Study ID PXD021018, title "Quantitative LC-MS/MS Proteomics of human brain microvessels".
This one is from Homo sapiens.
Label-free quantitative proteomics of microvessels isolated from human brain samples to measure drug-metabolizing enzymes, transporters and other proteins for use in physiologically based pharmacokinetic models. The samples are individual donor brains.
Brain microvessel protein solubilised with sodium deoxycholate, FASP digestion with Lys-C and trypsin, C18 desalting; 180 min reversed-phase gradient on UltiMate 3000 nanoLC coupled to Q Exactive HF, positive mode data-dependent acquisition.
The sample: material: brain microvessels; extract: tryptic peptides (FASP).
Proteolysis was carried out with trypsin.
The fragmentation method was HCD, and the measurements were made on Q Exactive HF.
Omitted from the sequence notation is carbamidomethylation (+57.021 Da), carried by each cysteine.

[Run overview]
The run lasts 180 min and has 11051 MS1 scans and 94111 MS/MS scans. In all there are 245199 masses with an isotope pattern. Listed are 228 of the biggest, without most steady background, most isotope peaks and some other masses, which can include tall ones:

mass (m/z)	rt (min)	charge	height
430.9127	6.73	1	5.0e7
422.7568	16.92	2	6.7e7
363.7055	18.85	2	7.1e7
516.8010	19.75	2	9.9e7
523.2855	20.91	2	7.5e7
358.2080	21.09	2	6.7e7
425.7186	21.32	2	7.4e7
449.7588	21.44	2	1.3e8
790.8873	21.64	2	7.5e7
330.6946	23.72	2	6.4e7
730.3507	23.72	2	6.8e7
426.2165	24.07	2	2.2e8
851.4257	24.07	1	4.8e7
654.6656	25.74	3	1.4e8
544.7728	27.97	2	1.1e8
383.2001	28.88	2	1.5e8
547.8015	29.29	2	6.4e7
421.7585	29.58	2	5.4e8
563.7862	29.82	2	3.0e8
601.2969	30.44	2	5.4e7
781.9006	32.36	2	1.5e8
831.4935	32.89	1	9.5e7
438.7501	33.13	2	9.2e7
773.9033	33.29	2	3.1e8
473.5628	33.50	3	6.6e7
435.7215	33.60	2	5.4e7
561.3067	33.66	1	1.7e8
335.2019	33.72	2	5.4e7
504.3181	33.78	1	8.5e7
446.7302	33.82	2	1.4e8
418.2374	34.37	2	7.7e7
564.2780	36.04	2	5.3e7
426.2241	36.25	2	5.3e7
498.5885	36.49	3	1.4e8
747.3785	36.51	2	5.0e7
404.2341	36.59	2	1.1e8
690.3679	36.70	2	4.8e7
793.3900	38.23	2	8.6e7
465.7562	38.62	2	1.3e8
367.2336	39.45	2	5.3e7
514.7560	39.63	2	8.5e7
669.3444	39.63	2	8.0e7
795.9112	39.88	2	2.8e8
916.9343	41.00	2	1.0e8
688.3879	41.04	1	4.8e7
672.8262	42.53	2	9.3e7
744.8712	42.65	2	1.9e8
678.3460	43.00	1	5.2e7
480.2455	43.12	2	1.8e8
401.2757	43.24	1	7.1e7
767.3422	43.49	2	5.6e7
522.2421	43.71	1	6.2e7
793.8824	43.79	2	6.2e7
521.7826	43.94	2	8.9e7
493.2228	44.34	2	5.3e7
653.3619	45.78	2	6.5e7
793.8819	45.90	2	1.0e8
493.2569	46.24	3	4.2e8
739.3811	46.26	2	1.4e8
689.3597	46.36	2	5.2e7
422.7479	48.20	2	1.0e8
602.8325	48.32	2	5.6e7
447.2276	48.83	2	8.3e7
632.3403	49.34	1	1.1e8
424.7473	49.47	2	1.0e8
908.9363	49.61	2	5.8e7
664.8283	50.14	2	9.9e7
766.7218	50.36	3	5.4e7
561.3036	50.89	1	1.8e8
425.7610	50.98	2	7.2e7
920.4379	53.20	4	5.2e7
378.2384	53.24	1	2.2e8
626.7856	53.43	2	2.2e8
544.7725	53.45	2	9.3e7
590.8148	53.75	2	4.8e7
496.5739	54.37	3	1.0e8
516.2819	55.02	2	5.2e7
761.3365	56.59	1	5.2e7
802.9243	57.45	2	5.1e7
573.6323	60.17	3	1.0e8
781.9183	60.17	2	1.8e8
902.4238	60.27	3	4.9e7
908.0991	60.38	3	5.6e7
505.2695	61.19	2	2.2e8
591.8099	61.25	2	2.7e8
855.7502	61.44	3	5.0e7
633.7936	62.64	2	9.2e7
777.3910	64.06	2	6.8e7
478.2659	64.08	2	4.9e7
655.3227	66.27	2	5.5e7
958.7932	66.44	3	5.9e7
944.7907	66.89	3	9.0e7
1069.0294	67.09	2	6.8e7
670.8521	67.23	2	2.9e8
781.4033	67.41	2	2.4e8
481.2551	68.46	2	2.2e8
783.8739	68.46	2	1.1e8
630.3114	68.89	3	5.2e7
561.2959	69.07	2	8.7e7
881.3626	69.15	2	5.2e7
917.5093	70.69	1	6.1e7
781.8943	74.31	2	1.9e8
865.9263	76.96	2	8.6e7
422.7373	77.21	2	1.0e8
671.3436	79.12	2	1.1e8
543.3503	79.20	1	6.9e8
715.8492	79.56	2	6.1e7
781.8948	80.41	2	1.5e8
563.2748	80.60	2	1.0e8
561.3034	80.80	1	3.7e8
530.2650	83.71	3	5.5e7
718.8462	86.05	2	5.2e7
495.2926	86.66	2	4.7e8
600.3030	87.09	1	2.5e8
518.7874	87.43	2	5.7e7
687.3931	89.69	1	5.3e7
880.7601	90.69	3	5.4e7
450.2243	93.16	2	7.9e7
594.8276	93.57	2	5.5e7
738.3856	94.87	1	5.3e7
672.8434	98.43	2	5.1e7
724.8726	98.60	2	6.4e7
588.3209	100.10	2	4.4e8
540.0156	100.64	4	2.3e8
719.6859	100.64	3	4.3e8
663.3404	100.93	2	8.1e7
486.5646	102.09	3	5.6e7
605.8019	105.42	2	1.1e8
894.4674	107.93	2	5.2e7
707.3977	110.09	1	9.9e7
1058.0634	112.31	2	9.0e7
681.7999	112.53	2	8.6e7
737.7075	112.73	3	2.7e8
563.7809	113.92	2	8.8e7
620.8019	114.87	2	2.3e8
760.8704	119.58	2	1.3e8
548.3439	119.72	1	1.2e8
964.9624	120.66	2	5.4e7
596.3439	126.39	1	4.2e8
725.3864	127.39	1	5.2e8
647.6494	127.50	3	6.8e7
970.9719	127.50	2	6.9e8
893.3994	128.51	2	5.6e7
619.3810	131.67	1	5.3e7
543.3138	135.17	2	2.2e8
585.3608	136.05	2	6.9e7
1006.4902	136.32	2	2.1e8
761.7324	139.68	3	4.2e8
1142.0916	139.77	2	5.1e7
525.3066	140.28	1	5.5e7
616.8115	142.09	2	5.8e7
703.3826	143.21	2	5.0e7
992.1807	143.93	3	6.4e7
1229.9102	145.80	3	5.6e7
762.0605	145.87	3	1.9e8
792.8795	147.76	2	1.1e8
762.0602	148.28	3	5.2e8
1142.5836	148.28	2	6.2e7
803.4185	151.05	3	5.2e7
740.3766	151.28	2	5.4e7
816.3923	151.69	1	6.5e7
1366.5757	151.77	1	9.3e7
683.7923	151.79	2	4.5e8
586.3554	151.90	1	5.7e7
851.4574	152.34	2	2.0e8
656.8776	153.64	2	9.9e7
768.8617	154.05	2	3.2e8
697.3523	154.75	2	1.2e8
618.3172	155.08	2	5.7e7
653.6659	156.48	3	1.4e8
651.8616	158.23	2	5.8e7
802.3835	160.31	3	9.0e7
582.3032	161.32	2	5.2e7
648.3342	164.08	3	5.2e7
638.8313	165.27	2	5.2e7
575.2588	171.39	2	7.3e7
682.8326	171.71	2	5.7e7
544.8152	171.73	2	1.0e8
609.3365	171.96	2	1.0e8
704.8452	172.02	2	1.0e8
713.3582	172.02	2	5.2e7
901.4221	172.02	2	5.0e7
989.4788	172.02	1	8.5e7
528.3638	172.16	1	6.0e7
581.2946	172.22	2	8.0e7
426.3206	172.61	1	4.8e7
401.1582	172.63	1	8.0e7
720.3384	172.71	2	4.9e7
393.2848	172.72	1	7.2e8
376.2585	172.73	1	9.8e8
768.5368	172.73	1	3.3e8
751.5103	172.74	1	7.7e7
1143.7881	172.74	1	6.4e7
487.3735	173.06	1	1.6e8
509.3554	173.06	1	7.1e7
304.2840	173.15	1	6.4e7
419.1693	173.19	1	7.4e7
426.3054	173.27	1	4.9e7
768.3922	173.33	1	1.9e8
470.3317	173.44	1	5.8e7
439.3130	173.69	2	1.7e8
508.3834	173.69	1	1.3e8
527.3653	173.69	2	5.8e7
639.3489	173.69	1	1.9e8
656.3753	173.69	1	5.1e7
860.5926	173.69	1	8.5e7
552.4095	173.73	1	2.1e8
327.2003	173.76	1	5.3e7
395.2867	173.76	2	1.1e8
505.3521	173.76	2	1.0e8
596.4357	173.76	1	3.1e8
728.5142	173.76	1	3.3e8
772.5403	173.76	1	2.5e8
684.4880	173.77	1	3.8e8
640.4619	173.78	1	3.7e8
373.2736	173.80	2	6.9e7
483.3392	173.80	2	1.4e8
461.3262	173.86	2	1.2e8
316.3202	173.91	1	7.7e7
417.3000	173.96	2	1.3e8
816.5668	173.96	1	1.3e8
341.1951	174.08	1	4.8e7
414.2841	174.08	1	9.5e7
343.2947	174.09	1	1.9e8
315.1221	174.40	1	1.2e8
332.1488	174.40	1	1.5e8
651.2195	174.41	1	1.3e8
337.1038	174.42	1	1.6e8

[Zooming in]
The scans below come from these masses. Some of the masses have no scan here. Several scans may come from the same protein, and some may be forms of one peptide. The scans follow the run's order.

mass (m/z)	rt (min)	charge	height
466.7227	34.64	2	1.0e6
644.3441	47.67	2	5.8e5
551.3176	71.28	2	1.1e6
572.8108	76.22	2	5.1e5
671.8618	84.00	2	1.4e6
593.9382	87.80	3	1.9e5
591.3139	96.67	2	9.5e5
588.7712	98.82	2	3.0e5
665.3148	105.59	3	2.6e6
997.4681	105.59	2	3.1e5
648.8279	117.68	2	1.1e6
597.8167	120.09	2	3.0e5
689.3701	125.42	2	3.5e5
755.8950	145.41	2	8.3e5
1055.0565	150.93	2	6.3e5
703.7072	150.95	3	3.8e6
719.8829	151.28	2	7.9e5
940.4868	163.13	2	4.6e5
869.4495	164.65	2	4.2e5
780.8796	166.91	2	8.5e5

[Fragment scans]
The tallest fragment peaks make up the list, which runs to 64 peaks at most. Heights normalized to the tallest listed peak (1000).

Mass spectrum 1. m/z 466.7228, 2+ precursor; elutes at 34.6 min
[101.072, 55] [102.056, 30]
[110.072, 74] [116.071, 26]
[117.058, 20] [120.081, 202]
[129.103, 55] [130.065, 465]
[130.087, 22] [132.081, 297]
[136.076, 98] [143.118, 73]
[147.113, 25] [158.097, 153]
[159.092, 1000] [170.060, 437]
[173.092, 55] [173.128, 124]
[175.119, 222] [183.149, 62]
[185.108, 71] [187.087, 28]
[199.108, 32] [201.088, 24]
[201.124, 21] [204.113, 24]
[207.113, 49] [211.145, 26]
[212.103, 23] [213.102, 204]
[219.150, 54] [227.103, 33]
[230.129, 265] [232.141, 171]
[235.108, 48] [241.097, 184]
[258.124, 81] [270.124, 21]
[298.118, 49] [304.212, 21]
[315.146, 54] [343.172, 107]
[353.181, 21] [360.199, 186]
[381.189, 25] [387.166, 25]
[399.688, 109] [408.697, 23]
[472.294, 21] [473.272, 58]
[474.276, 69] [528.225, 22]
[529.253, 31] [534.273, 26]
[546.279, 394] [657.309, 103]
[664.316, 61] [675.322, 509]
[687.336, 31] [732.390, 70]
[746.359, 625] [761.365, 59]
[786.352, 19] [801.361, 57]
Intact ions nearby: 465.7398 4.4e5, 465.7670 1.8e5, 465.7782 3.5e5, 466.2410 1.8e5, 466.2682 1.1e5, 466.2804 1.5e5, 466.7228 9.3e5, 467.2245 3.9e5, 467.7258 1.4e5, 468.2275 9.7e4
Interpretation: WAEWQGR, probability 99%
Source protein: Dehydrogenase/reductase SDR family member 7 (DHRS7, Q9Y394)
Ion assignments:
175.119  y1
232.141  y2
360.199  y3
546.279  y4
675.322  y5
746.359  y6
258.124  b2
387.166  b3
343.172  y3-NH3
529.253  y4-NH3
657.309  y5-H2O
230.129  a2
173.092  int(AE-CO)
201.088  int(AE)
315.146  int(WQ)
101.072  imm. Q
102.056  imm. E
159.092  imm. W

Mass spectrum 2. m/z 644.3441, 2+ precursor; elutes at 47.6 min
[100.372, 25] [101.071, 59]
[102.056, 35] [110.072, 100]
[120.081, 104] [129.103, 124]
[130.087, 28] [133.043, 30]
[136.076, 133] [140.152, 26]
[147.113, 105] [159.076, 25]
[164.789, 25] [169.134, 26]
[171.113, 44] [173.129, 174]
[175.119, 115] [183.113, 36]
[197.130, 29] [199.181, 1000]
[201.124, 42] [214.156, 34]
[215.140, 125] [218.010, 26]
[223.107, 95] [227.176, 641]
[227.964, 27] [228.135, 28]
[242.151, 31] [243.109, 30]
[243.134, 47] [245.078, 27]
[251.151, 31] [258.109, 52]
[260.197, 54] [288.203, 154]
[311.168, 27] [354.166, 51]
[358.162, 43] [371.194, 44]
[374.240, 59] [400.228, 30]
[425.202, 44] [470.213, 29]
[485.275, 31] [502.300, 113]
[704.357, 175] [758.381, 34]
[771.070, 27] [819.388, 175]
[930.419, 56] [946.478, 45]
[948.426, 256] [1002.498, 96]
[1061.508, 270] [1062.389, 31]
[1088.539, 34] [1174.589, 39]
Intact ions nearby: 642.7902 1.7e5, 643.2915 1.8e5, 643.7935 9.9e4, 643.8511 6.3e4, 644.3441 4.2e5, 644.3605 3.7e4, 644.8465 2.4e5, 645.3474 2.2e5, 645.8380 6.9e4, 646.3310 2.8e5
Interpretation: ILIEDSDQNLK, probability 99%
Source protein: AP-3 complex subunit delta-1 (AP3D1, O14617)
Ion assignments:
147.113  y1
260.197  y2
374.240  y3
502.300  y4
704.357  y6
819.388  y7
948.426  y8
1061.508  y9
1174.589  y10
227.176  b2
129.103  y1-H2O
130.087  y1-NH3
485.275  y4-NH3
930.419  y8-H2O
199.181  a2
215.140  int(IE-CO)
228.135  int(NL)
243.109  int(QN)
243.134  int(IE)
245.078  int(ED)
358.162  int(IED)
101.071  imm. Q
102.056  imm. E

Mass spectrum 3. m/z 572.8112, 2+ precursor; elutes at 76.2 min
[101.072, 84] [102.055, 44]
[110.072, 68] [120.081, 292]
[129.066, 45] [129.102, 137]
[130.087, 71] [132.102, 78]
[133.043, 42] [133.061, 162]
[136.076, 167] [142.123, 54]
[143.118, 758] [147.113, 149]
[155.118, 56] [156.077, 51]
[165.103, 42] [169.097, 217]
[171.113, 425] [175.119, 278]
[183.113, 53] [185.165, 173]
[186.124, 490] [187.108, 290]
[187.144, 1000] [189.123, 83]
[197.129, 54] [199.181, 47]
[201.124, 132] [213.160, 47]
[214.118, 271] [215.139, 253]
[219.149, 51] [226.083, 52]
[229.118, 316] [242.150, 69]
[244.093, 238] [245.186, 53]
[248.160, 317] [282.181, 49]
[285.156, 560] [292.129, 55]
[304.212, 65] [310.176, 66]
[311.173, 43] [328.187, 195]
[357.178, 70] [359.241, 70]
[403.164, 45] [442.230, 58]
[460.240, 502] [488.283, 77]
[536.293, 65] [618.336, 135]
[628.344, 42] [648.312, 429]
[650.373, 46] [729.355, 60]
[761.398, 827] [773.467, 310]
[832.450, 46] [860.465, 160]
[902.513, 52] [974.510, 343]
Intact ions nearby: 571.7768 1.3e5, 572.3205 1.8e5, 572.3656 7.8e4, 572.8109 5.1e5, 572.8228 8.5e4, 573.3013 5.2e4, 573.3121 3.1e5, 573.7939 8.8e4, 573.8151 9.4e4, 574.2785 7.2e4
Interpretation: AVNVICELAR, probability 99%
Source protein: AP-3 complex subunit delta-1 (AP3D1, O14617)
Ion assignments:
175.119  y1
359.241  y3
488.283  y4
648.312  y5
761.398  y6
860.465  y7
974.510  y8
171.113  b2
285.156  b3
143.118  a2
403.164  int(ICE)
102.055  imm. E
133.043  imm. C(cam)

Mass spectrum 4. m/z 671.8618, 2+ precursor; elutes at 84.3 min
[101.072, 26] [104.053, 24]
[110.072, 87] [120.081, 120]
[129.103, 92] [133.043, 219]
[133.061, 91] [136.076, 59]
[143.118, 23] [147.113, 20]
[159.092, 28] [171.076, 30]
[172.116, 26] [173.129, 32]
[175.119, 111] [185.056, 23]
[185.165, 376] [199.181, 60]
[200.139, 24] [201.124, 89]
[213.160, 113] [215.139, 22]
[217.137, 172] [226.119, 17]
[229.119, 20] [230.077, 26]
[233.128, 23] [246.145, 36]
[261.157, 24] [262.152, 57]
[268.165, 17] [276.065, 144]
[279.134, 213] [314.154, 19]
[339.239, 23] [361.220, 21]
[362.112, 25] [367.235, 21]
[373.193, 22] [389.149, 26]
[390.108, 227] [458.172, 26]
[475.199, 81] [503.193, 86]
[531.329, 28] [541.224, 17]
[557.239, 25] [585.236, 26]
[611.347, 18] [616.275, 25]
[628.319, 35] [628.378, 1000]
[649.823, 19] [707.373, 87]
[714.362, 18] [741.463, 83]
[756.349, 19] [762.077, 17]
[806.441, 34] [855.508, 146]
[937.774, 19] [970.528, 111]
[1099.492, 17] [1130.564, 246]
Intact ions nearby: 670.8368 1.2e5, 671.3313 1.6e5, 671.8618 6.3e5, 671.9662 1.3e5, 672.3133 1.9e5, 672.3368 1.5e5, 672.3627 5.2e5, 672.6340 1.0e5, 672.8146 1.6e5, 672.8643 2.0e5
Interpretation: VICDNIPGLVSR, probability 99%
Source protein: Protein Wnt-2b (WNT2B, Q93097)
Ion assignments:
175.119  y1
262.152  y2
361.220  y3
531.329  y5
628.378  y6
741.463  y7
855.508  y8
970.528  y9
1130.564  y10
213.160  b2
373.193  b3
611.347  y6-NH3
585.236  b5-NH3
185.165  a2
230.077  int(DN)
268.165  int(IPG)
276.065  int(CD)
367.235  int(PGLV)
389.149  int(ICD)
390.108  int(CDN)
503.193  int(ICDN)
133.043  imm. C(cam)

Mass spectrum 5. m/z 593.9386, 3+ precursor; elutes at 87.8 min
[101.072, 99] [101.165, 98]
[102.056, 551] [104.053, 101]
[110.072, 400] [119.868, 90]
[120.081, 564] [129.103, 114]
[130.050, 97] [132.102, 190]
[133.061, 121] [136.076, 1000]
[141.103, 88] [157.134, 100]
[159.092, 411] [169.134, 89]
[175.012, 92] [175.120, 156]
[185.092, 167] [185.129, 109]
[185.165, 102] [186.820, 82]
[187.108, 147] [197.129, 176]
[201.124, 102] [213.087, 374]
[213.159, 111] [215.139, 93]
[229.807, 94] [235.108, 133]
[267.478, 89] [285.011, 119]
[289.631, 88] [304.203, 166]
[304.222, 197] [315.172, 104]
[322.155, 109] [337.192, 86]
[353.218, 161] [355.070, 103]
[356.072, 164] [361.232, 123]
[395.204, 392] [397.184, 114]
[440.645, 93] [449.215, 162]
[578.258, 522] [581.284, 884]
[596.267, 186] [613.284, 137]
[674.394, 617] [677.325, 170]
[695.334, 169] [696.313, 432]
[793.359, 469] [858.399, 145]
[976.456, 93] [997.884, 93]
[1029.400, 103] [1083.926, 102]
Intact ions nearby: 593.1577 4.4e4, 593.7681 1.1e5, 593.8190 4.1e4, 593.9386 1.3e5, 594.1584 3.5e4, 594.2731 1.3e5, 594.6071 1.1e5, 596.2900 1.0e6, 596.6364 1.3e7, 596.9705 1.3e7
Interpretation: ESLHEVYEPDWYGR, probability 99%
Source protein: Amphiphysin (AMPH, P49418)
Ion assignments:
175.120  y1
395.204  y3
581.284  y4
696.313  y5
793.359  y6
397.184  y6++
596.267  b5
695.334  b6
858.399  b7
449.215  b4-H2O
578.258  b5-H2O
289.631  b5-H2O++
677.325  b6-H2O
102.056  a1
185.092  int(PD-CO)
201.124  int(SL)
213.087  int(PD)
110.072  imm. H
136.076  imm. Y
159.092  imm. W

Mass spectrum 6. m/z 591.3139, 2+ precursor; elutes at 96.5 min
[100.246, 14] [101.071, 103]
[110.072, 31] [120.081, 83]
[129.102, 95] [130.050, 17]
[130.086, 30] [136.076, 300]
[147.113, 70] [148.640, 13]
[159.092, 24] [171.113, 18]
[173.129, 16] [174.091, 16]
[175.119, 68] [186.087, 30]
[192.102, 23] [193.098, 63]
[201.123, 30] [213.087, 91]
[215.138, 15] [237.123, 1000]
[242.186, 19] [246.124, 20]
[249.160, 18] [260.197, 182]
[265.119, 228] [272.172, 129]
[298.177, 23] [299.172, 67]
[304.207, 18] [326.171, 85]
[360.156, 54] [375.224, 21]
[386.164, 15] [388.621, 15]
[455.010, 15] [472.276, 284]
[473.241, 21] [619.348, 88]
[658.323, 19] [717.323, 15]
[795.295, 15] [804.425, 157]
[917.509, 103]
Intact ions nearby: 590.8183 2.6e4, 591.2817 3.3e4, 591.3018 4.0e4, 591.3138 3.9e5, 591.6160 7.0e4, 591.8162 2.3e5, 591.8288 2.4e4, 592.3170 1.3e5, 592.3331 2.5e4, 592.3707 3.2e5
Interpretation: TYLGQFPDIK, probability 99%
Source protein: Amphiphysin (AMPH, P49418) (or a close relative)
Ion assignments:
147.113  y1
260.197  y2
375.224  y3
472.276  y4
619.348  y5
804.425  y7
917.509  y8
265.119  b2
129.102  y1-H2O
130.086  y1-NH3
242.186  y2-H2O
237.123  a2
171.113  int(LG)
186.087  int(GQ)
213.087  int(PD)
299.172  int(LGQ)
326.171  int(PDI)
360.156  int(FPD)
473.241  int(FPDI)
101.071  imm. Q
120.081  imm. F
136.076  imm. Y

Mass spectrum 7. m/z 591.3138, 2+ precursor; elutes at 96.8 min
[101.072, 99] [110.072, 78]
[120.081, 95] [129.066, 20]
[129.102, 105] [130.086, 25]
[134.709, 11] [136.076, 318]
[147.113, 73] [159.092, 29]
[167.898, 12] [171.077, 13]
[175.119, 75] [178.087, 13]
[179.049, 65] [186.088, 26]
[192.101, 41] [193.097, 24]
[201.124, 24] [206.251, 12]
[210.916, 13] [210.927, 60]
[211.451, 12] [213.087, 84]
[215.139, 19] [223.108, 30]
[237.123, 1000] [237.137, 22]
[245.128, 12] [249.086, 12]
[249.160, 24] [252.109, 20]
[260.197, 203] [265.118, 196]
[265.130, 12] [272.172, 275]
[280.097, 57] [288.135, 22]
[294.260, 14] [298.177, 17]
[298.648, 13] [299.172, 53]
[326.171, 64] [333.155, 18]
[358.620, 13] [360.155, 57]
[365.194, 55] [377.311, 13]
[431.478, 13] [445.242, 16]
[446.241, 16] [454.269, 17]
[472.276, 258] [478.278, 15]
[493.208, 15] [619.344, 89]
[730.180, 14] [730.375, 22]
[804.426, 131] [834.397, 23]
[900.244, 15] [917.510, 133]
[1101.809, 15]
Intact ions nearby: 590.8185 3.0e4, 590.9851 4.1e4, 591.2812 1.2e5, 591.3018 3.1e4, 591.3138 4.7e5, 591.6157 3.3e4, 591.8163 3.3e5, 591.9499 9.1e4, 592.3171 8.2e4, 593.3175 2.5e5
The same precursor as scan 6 and at about the same time. The peaks in common include scan 6's b2, y1, y2, y4, y5, y7 and y8.
Interpretation: TYLGQFPDIK, probability 99%
Source protein: Amphiphysin (AMPH, P49418) (or a close relative)
Ion assignments:
147.113  y1
260.197  y2
472.276  y4
619.344  y5
804.426  y7
917.510  y8
265.118  b2
129.102  y1-H2O
130.086  y1-NH3
454.269  y4-H2O
730.375  y6-NH3
237.123  a2
186.088  int(GQ)
213.087  int(PD)
245.128  int(FP)
299.172  int(LGQ)
326.171  int(PDI)
333.155  int(GQF)
360.155  int(FPD)
446.241  int(LGQF)
101.072  imm. Q
120.081  imm. F
136.076  imm. Y

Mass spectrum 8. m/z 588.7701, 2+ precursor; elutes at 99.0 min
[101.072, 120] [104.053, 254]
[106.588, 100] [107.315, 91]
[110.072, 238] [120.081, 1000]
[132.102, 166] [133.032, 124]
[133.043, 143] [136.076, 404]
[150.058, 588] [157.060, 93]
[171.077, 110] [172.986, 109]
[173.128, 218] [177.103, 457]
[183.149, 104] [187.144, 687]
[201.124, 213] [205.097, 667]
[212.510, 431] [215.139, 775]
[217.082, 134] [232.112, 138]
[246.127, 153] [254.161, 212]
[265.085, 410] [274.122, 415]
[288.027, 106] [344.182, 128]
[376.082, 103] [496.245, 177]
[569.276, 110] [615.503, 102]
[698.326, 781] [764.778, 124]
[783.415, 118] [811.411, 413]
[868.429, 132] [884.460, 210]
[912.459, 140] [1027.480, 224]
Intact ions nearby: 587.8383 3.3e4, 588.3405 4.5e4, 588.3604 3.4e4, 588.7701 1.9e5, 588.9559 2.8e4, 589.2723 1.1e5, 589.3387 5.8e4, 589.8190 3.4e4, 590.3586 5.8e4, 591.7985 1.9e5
Interpretation: RPEWELTDM, probability 99%
Source protein: Dehydrogenase/reductase SDR family member 7 (DHRS7, Q9Y394)
Ion assignments:
150.058  y1
265.085  y2
254.161  b2
698.326  b5
811.411  b6
912.459  b7
1027.480  b8
783.415  a6
884.460  a7
344.182  int(ELT)
104.053  imm. M

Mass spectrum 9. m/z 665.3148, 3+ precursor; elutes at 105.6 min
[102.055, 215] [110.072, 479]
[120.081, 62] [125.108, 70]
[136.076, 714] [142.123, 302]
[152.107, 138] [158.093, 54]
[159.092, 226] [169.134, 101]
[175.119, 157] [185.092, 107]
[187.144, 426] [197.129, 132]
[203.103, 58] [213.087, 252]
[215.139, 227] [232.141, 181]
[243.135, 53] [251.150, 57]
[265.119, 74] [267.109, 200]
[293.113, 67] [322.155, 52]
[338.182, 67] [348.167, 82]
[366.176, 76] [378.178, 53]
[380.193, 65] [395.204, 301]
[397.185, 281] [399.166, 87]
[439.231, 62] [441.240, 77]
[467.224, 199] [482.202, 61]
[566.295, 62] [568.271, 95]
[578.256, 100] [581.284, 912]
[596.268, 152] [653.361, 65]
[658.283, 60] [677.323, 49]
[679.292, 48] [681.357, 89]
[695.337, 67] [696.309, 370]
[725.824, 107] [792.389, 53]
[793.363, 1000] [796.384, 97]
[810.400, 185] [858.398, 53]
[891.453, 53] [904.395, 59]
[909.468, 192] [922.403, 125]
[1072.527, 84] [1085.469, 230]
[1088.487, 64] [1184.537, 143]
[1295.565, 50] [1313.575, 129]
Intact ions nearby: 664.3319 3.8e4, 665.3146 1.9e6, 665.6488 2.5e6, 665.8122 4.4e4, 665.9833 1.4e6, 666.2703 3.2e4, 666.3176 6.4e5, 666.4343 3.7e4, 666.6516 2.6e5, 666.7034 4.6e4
Relative to scan 5, this peptide measures about 214.13 Da heavier. Recurring here: that scan's y1, y3, y4, y5, y6 and y6++. Moved by the same mass: that scan's b5 to 810.400 (b7 here), b6 to 909.468 (b8 here), b7 to 1072.527 (b9 here).
Interpretation: LTESLHEVYEPDWYGR, probability 99%
Source protein: Amphiphysin (AMPH, P49418)
Ion assignments:
175.119  y1
232.141  y2
395.204  y3
581.284  y4
696.309  y5
793.363  y6
397.185  y6++
922.403  y7
1085.469  y8
1184.537  y9
1313.575  y10
725.824  y11++
215.139  b2
681.357  b6
810.400  b7
909.468  b8
1072.527  b9
158.093  y1-NH3
378.178  y3-NH3
904.395  y7-H2O
1295.565  y10-H2O
197.129  b2-H2O
792.389  b7-H2O
891.453  b8-H2O
187.144  a2
653.361  a6
185.092  int(PD-CO)
213.087  int(PD)
251.150  int(LH)
265.119  int(YE-CO)
267.109  int(HE)
293.113  int(YE)
338.182  int(SLH)
348.167  int(HEV-H2O)
366.176  int(HEV)
380.193  int(LHE)
399.166  int(PDW)
467.224  int(ESLH)
102.055  imm. E
110.072  imm. H
136.076  imm. Y
159.092  imm. W

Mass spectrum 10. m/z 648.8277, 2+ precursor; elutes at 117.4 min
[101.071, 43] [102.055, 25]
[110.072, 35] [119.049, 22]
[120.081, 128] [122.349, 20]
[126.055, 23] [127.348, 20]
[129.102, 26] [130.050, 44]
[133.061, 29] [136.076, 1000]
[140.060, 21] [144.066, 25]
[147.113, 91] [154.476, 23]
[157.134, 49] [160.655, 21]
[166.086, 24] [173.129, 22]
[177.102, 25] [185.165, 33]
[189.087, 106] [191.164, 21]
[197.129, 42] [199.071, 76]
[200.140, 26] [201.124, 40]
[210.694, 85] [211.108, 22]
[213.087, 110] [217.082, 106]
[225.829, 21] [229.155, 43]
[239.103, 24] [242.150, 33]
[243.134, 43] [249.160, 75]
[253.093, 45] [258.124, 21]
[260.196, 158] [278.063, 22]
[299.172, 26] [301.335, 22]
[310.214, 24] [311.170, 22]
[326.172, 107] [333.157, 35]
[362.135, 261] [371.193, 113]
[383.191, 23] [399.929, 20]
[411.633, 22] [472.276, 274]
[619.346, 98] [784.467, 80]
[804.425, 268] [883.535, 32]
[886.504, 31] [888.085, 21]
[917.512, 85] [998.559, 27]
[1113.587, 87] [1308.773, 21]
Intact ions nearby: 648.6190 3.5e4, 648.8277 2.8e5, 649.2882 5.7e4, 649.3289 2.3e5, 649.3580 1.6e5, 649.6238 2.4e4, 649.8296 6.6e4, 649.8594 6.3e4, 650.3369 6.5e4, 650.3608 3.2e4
Relative to scan 6, this peptide measures about 115.03 Da heavier. Shared peaks include scan 6's y1, y2, y4, y5, y7 and y8.
Interpretation: DTYLGQFPDIK, probability 99%
Source protein: Amphiphysin (AMPH, P49418) (or a close relative)
Ion assignments:
147.113  y1
260.196  y2
472.276  y4
619.346  y5
804.425  y7
917.512  y8
217.082  b2
129.102  y1-H2O
199.071  b2-H2O
362.135  b3-H2O
189.087  a2
213.087  int(PD)
299.172  int(LGQ)
326.172  int(PDI)
333.157  int(GQF)
101.071  imm. Q
120.081  imm. F
136.076  imm. Y

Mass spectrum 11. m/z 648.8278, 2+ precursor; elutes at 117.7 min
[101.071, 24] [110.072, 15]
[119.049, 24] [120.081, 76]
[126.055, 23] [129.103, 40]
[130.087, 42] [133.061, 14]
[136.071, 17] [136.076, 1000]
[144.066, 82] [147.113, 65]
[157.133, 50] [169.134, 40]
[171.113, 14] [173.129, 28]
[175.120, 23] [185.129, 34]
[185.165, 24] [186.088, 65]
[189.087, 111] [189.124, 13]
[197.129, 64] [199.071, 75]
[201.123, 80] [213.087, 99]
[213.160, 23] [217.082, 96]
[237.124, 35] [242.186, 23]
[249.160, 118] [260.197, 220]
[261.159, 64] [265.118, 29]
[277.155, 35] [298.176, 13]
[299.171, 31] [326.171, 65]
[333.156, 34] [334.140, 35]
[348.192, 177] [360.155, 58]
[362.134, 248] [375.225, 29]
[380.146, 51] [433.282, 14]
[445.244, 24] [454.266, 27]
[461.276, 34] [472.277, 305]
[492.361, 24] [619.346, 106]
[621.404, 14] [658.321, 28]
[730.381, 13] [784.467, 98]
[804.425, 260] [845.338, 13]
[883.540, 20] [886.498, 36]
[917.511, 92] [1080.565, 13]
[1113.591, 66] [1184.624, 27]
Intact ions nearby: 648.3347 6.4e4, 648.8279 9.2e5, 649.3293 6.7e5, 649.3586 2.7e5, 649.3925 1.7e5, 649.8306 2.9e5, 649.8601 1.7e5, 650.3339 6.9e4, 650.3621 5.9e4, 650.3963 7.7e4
Same precursor as scan 10 and at about the same time. Recurring here: that scan's b2, y1, y2, y4, y5, y7 and y8.
Interpretation: DTYLGQFPDIK, probability 99%
Source protein: Amphiphysin (AMPH, P49418) (or a close relative)
Ion assignments:
147.113  y1
260.197  y2
375.225  y3
472.277  y4
619.346  y5
804.425  y7
917.511  y8
1080.565  y9
217.082  b2
380.146  b3
129.103  y1-H2O
130.087  y1-NH3
242.186  y2-H2O
454.266  y4-H2O
730.381  y6-NH3
199.071  b2-H2O
362.134  b3-H2O
189.087  a2
171.113  int(LG)
186.088  int(GQ)
213.087  int(PD)
237.124  int(TY-CO)
249.160  int(YL-CO)
265.118  int(TY)
277.155  int(YL)
299.171  int(LGQ)
326.171  int(PDI)
333.156  int(GQF)
360.155  int(FPD)
101.071  imm. Q
120.081  imm. F
136.076  imm. Y

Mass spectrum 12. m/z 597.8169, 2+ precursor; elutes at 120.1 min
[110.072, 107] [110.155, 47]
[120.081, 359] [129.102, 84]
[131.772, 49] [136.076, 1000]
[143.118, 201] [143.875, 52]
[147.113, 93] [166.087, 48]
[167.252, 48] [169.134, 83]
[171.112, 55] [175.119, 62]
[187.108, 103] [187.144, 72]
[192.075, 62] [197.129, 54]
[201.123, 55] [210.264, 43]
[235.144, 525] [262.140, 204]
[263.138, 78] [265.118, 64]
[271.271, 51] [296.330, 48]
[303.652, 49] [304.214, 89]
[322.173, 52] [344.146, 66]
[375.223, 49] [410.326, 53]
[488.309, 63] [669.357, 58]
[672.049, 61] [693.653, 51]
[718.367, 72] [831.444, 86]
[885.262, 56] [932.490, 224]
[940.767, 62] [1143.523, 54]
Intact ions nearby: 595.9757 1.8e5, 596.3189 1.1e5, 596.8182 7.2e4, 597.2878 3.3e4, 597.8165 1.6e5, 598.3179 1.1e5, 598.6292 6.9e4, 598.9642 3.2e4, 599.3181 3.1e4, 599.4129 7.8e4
Interpretation: VYTIDDLIDK, probability 99%
Source protein: Palmitoyl-protein thioesterase ABHD10, mitochondrial (ABHD10, Q9NUJ1)
Ion assignments:
147.113  y1
262.140  y2
375.223  y3
488.309  y4
718.367  y6
831.444  y7
932.490  y8
263.138  b2
129.102  y1-H2O
235.144  a2
265.118  int(YT)
344.146  int(IDD)
136.076  imm. Y

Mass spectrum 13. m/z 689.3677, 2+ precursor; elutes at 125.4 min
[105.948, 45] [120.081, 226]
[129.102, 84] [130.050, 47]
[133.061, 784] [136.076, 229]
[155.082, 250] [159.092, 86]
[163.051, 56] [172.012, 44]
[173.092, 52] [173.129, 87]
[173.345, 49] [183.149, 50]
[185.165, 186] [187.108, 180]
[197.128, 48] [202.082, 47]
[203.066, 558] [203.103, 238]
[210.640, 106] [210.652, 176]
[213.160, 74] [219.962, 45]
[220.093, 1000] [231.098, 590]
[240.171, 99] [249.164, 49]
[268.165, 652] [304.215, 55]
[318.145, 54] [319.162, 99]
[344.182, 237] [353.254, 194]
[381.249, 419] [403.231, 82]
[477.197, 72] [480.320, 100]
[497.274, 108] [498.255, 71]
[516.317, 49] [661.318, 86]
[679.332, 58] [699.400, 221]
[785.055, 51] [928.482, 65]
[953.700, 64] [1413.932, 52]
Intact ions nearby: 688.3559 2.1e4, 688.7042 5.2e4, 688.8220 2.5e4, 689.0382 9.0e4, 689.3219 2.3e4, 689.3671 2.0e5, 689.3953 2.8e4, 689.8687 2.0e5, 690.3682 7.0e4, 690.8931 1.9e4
Interpretation: TELATYPGIIVSN, probability 99%
Source protein: Dehydrogenase/reductase SDR family member 7 (DHRS7, Q9Y394)
Ion assignments:
133.061  y1
220.093  y2
319.162  y3
699.400  y7
231.098  b2
344.182  b3
679.332  b6
202.082  y2-H2O
203.066  y2-NH3
498.255  b5-H2O
661.318  b6-H2O
928.482  b9-H2O
203.103  a2
155.082  int(PG)
173.092  int(AT)
185.165  int(IV-CO)
187.108  int(VS)
213.160  int(IV)
268.165  int(PGI)
318.145  int(YPG)
381.249  int(PGII)
480.320  int(PGIIV)
136.076  imm. Y

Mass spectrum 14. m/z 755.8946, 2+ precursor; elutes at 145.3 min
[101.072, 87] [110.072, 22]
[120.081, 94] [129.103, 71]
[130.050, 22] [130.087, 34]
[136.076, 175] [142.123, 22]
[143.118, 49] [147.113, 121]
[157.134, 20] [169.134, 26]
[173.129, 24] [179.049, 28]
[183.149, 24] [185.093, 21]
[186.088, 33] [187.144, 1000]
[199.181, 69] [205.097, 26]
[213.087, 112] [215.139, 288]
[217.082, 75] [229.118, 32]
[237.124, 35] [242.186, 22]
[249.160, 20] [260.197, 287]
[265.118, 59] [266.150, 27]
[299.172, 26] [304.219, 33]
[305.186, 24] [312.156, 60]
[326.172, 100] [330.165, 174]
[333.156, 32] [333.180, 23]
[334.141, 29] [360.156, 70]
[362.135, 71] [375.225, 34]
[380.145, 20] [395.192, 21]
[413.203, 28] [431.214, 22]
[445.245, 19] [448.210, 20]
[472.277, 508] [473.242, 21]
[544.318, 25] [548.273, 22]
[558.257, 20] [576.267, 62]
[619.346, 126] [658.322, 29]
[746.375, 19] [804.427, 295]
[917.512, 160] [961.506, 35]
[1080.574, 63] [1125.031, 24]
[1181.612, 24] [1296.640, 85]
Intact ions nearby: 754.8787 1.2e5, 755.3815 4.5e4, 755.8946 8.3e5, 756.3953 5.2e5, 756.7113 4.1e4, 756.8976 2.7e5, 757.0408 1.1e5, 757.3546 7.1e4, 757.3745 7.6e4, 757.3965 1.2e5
Compared with scan 11, this peptide measures about 214.13 Da heavier. Shared peaks include scan 11's y1, y2, y3, y4, y5, y7, y8 and y9. Shifted by that mass: that scan's b2 to 431.214 (b4 here).
Interpretation: TLDTYLGQFPDIK, probability 99%
Source protein: Amphiphysin (AMPH, P49418)
Ion assignments:
147.113  y1
260.197  y2
375.225  y3
472.277  y4
619.346  y5
804.427  y7
917.512  y8
1080.574  y9
1181.612  y10
1296.640  y11
215.139  b2
330.165  b3
431.214  b4
129.103  y1-H2O
130.087  y1-NH3
242.186  y2-H2O
312.156  b3-H2O
413.203  b4-H2O
576.267  b5-H2O
746.375  b7-H2O
187.144  a2
185.093  int(PD-CO)
186.088  int(GQ)
213.087  int(PD)
217.082  int(DT)
229.118  int(LD)
237.124  int(TY-CO)
265.118  int(TY)
299.172  int(LGQ)
326.172  int(PDI)
333.156  int(GQF)
360.156  int(FPD)
362.135  int(DTY-H2O)
380.145  int(DTY)
473.242  int(FPDI)
101.072  imm. Q
120.081  imm. F
136.076  imm. Y

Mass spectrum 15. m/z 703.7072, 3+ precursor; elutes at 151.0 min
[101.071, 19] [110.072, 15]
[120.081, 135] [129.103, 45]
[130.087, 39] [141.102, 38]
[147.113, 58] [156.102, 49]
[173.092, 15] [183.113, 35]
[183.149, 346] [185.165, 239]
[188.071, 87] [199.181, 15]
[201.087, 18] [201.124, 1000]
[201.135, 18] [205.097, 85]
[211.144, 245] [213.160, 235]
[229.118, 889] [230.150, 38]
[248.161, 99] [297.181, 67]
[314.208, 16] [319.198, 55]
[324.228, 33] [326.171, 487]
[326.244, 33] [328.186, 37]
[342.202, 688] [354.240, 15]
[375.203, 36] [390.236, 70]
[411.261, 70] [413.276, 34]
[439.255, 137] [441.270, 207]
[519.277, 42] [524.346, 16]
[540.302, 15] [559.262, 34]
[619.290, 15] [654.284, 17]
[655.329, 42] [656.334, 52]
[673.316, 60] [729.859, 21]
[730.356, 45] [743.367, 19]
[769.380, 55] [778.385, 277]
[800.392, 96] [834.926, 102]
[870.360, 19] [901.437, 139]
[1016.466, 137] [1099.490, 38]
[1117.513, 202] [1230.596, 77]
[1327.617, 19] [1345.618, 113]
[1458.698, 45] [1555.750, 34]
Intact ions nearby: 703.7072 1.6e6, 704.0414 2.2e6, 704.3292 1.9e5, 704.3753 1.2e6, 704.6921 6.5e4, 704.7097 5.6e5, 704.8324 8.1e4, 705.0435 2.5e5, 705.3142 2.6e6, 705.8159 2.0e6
Interpretation: DILVLPLDLTDTGSHEAATK, probability 99%
Source protein: Dehydrogenase/reductase SDR family member 7 (DHRS7, Q9Y394)
Ion assignments:
147.113  y1
248.161  y2
319.198  y3
390.236  y4
519.277  y5
656.334  y6
743.367  y7
800.392  y8
901.437  y9
1016.466  y10
1117.513  y11
559.262  y11++
1230.596  y12
1345.618  y13
673.316  y13++
1458.698  y14
729.859  y14++
1555.750  y15
778.385  y15++
834.926  y16++
229.118  b2
342.202  b3
441.270  b4
129.103  y1-H2O
130.087  y1-NH3
230.150  y2-H2O
1327.617  y13-H2O
769.380  y15-H2O++
201.124  a2
314.208  a3
413.276  a4
173.092  int(AT)
183.149  int(LP-CO)
185.165  int(LV-CO)
201.087  int(EA)
211.144  int(LP)
213.160  int(LV)
324.228  int(LPL)
326.171  int(PLD)
326.244  int(ILV)
439.255  int(LPLD)
540.302  int(PLDLT)
655.329  int(PLDLTD)
110.072  imm. H

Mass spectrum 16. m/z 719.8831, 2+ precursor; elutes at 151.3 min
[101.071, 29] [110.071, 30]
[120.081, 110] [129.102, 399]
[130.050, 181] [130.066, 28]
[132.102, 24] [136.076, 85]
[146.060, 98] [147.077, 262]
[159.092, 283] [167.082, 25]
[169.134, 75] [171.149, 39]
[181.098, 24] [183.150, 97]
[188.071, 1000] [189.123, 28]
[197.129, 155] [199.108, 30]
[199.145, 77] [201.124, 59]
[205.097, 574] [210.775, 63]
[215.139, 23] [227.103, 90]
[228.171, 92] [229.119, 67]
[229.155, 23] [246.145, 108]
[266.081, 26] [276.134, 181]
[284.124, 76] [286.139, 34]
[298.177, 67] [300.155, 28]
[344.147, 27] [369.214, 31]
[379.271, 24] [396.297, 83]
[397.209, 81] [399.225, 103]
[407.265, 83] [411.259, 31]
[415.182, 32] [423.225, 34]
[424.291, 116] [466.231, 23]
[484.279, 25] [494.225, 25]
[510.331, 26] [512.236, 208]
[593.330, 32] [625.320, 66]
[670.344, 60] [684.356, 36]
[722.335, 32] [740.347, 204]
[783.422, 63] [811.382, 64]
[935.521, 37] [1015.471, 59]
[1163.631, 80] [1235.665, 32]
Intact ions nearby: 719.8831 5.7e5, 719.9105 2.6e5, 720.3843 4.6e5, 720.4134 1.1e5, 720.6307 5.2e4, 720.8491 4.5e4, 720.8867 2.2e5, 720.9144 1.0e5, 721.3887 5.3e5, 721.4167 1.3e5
Interpretation: KVPVPEGLDLDAW, probability 85%
Source protein: AP-3 complex subunit delta-1 (AP3D1, O14617)
Ion assignments:
205.097  y1
276.134  y2
1015.471  y9
228.171  b2
424.291  b4
935.521  b9
1163.631  b11
407.265  b4-NH3
396.297  a4
284.124  int(PEG)
286.139  int(GLD)
300.155  int(EGL)
344.147  int(DLD)
397.209  int(PEGL)
399.225  int(GLDL)
415.182  int(EGLD)
423.225  int(PVPE)
512.236  int(PEGLD)
593.330  int(PVPEGL)
625.320  int(PEGLDL)
159.092  imm. W

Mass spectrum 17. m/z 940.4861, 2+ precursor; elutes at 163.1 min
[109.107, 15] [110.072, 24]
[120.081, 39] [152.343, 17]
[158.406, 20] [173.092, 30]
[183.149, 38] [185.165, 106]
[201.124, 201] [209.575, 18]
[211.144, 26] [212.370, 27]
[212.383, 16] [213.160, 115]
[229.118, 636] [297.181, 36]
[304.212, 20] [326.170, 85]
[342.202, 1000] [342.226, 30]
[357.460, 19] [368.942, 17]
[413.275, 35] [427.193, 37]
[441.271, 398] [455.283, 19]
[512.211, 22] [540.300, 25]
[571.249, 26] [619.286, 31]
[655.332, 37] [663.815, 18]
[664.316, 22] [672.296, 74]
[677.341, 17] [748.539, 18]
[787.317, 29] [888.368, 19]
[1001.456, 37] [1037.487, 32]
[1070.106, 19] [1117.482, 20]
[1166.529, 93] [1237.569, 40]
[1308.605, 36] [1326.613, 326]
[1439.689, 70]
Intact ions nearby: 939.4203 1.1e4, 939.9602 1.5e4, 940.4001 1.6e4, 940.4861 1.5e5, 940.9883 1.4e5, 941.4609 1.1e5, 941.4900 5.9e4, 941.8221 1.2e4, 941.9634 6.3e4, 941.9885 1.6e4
Relative to scan 15, the neutral mass is about 229.14 Da lighter. Shared peaks include that scan's b2, b3 and b4. Moved by the same mass: scan 15's y6 to 427.193 (y4 here), y8 to 571.249 (y6 here), y9 to 672.296 (y7 here), y10 to 787.317 (y8 here), y11 to 888.368 (y9 here).
Interpretation: DILVLPLDLTDTGSHEAA, probability 99%
Source protein: Dehydrogenase/reductase SDR family member 7 (DHRS7, Q9Y394)
Ion assignments:
427.193  y4
571.249  y6
672.296  y7
787.317  y8
888.368  y9
1001.456  y10
1326.613  y13
663.815  y13++
1439.689  y14
229.118  b2
342.202  b3
441.271  b4
1308.605  y13-H2O
201.124  a2
413.275  a4
183.149  int(LP-CO)
185.165  int(LV-CO)
211.144  int(LP)
213.160  int(LV)
326.170  int(PLD)
540.300  int(PLDLT)
655.332  int(PLDLTD)
110.072  imm. H
664.316  y13++ isotope

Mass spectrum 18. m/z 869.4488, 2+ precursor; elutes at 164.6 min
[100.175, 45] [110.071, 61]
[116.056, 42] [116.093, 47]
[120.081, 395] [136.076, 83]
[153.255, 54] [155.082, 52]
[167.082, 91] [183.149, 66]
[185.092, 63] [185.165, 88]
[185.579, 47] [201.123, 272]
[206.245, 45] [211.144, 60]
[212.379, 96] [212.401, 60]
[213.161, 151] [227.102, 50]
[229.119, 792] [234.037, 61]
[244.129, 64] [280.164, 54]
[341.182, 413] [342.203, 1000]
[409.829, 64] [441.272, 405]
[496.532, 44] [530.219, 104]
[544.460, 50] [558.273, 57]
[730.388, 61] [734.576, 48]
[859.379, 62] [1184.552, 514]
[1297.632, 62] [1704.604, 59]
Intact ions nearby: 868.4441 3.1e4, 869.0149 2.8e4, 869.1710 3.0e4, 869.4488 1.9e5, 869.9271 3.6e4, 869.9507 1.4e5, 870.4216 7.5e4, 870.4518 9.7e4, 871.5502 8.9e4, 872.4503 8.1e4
Relative to scan 17, the neutral mass is about 142.07 Da lighter. The peaks in common include that scan's b2, b3 and b4. Moved by the same mass: scan 17's y7 to 530.219 (y5 here), y10 to 859.379 (y8 here), y13 to 1184.552 (y11 here), y14 to 1297.632 (y12 here).
Interpretation: DILVLPLDLTDTGSHE, probability 90%
Source protein: Dehydrogenase/reductase SDR family member 7 (DHRS7, Q9Y394)
Ion assignments:
530.219  y5
859.379  y8
1184.552  y11
1297.632  y12
229.119  b2
342.203  b3
441.272  b4
201.123  a2
183.149  int(LP-CO)
185.165  int(LV-CO)
211.144  int(LP)
213.161  int(LV)
110.071  imm. H

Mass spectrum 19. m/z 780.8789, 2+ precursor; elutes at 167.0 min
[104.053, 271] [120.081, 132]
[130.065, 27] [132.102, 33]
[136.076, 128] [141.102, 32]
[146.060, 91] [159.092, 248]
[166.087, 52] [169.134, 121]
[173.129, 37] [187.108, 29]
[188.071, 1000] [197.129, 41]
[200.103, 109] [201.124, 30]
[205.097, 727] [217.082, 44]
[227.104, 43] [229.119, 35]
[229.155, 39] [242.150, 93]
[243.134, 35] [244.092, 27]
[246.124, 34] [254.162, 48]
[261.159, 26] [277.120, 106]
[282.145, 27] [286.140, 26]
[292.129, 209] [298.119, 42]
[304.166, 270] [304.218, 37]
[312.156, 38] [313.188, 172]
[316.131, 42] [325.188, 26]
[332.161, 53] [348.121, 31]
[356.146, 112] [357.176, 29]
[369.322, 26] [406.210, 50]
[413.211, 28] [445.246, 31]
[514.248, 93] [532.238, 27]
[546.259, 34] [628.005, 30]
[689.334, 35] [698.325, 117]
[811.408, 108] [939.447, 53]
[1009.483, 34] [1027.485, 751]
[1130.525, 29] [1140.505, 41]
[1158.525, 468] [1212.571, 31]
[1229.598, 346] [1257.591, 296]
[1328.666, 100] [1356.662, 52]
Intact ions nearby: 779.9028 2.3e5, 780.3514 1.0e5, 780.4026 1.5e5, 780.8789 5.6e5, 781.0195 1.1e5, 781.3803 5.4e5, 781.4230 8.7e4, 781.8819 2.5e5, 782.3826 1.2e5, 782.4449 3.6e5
Against scan 8, the neutral mass is about 384.22 Da heavier. Shared peaks include scan 8's b2, b5, b6 and b8.
Interpretation: RPEWELTDMVVW, probability 99%
Source protein: Dehydrogenase/reductase SDR family member 7 (DHRS7, Q9Y394)
Ion assignments:
205.097  y1
304.166  y2
254.162  b2
698.325  b5
811.408  b6
406.210  b6++
1027.485  b8
514.248  b8++
1158.525  b9
1257.591  b10
1356.662  b11
1009.483  b8-H2O
1140.505  b9-H2O
1130.525  a9
1229.598  a10
1328.666  a11
217.082  int(TD)
227.104  int(PE)
243.134  int(EL)
298.119  int(EW-H2O)
316.131  int(EW)
348.121  int(TDM)
104.053  imm. M
159.092  imm. W

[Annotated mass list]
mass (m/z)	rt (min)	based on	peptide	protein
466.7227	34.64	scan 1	WAEWQGR	DHRS7
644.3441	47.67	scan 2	ILIEDSDQNLK	AP3D1
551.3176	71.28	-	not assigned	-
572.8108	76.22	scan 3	AVNVICELAR	AP3D1
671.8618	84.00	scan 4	VICDNIPGLVSR	WNT2B
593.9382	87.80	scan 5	ESLHEVYEPDWYGR	AMPH
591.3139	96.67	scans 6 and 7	TYLGQFPDIK	AMPH (or a close relative)
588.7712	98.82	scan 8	RPEWELTDM	DHRS7
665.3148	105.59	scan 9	LTESLHEVYEPDWYGR	AMPH
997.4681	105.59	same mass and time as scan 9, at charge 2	LTESLHEVYEPDWYGR	AMPH
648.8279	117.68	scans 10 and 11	DTYLGQFPDIK	AMPH (or a close relative)
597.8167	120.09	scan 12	VYTIDDLIDK	ABHD10
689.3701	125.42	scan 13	TELATYPGIIVSN	DHRS7
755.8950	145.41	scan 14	TLDTYLGQFPDIK	AMPH
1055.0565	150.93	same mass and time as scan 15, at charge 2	DILVLPLDLTDTGSHEAATK	DHRS7
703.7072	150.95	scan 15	DILVLPLDLTDTGSHEAATK	DHRS7
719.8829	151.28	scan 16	KVPVPEGLDLDAW	AP3D1
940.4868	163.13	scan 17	DILVLPLDLTDTGSHEAA	DHRS7
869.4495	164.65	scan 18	DILVLPLDLTDTGSHE	DHRS7
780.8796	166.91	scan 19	RPEWELTDMVVW	DHRS7

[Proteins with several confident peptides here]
- Scans 1, 8, 13, 15, 17, 18 and 19: 7 peptides of Dehydrogenase/reductase SDR family member 7 (DHRS7, Q9Y394). These scans cover residues 36-54, 104-123 and 219-231 of its 339 residues.
- Scans 2, 3 and 16: 3 peptides of AP-3 complex subunit delta-1 (AP3D1, O14617). These scans cover residues 203-212, 310-320 and 614-626 of its 1153 residues.
- Scans 5, 6, 7, 9, 10, 11 and 14: 5 peptides of Amphiphysin (AMPH, P49418). These scans cover residues 77-92 and 120-132 of its 695 residues. 2 of the peptides could also come from a close relative.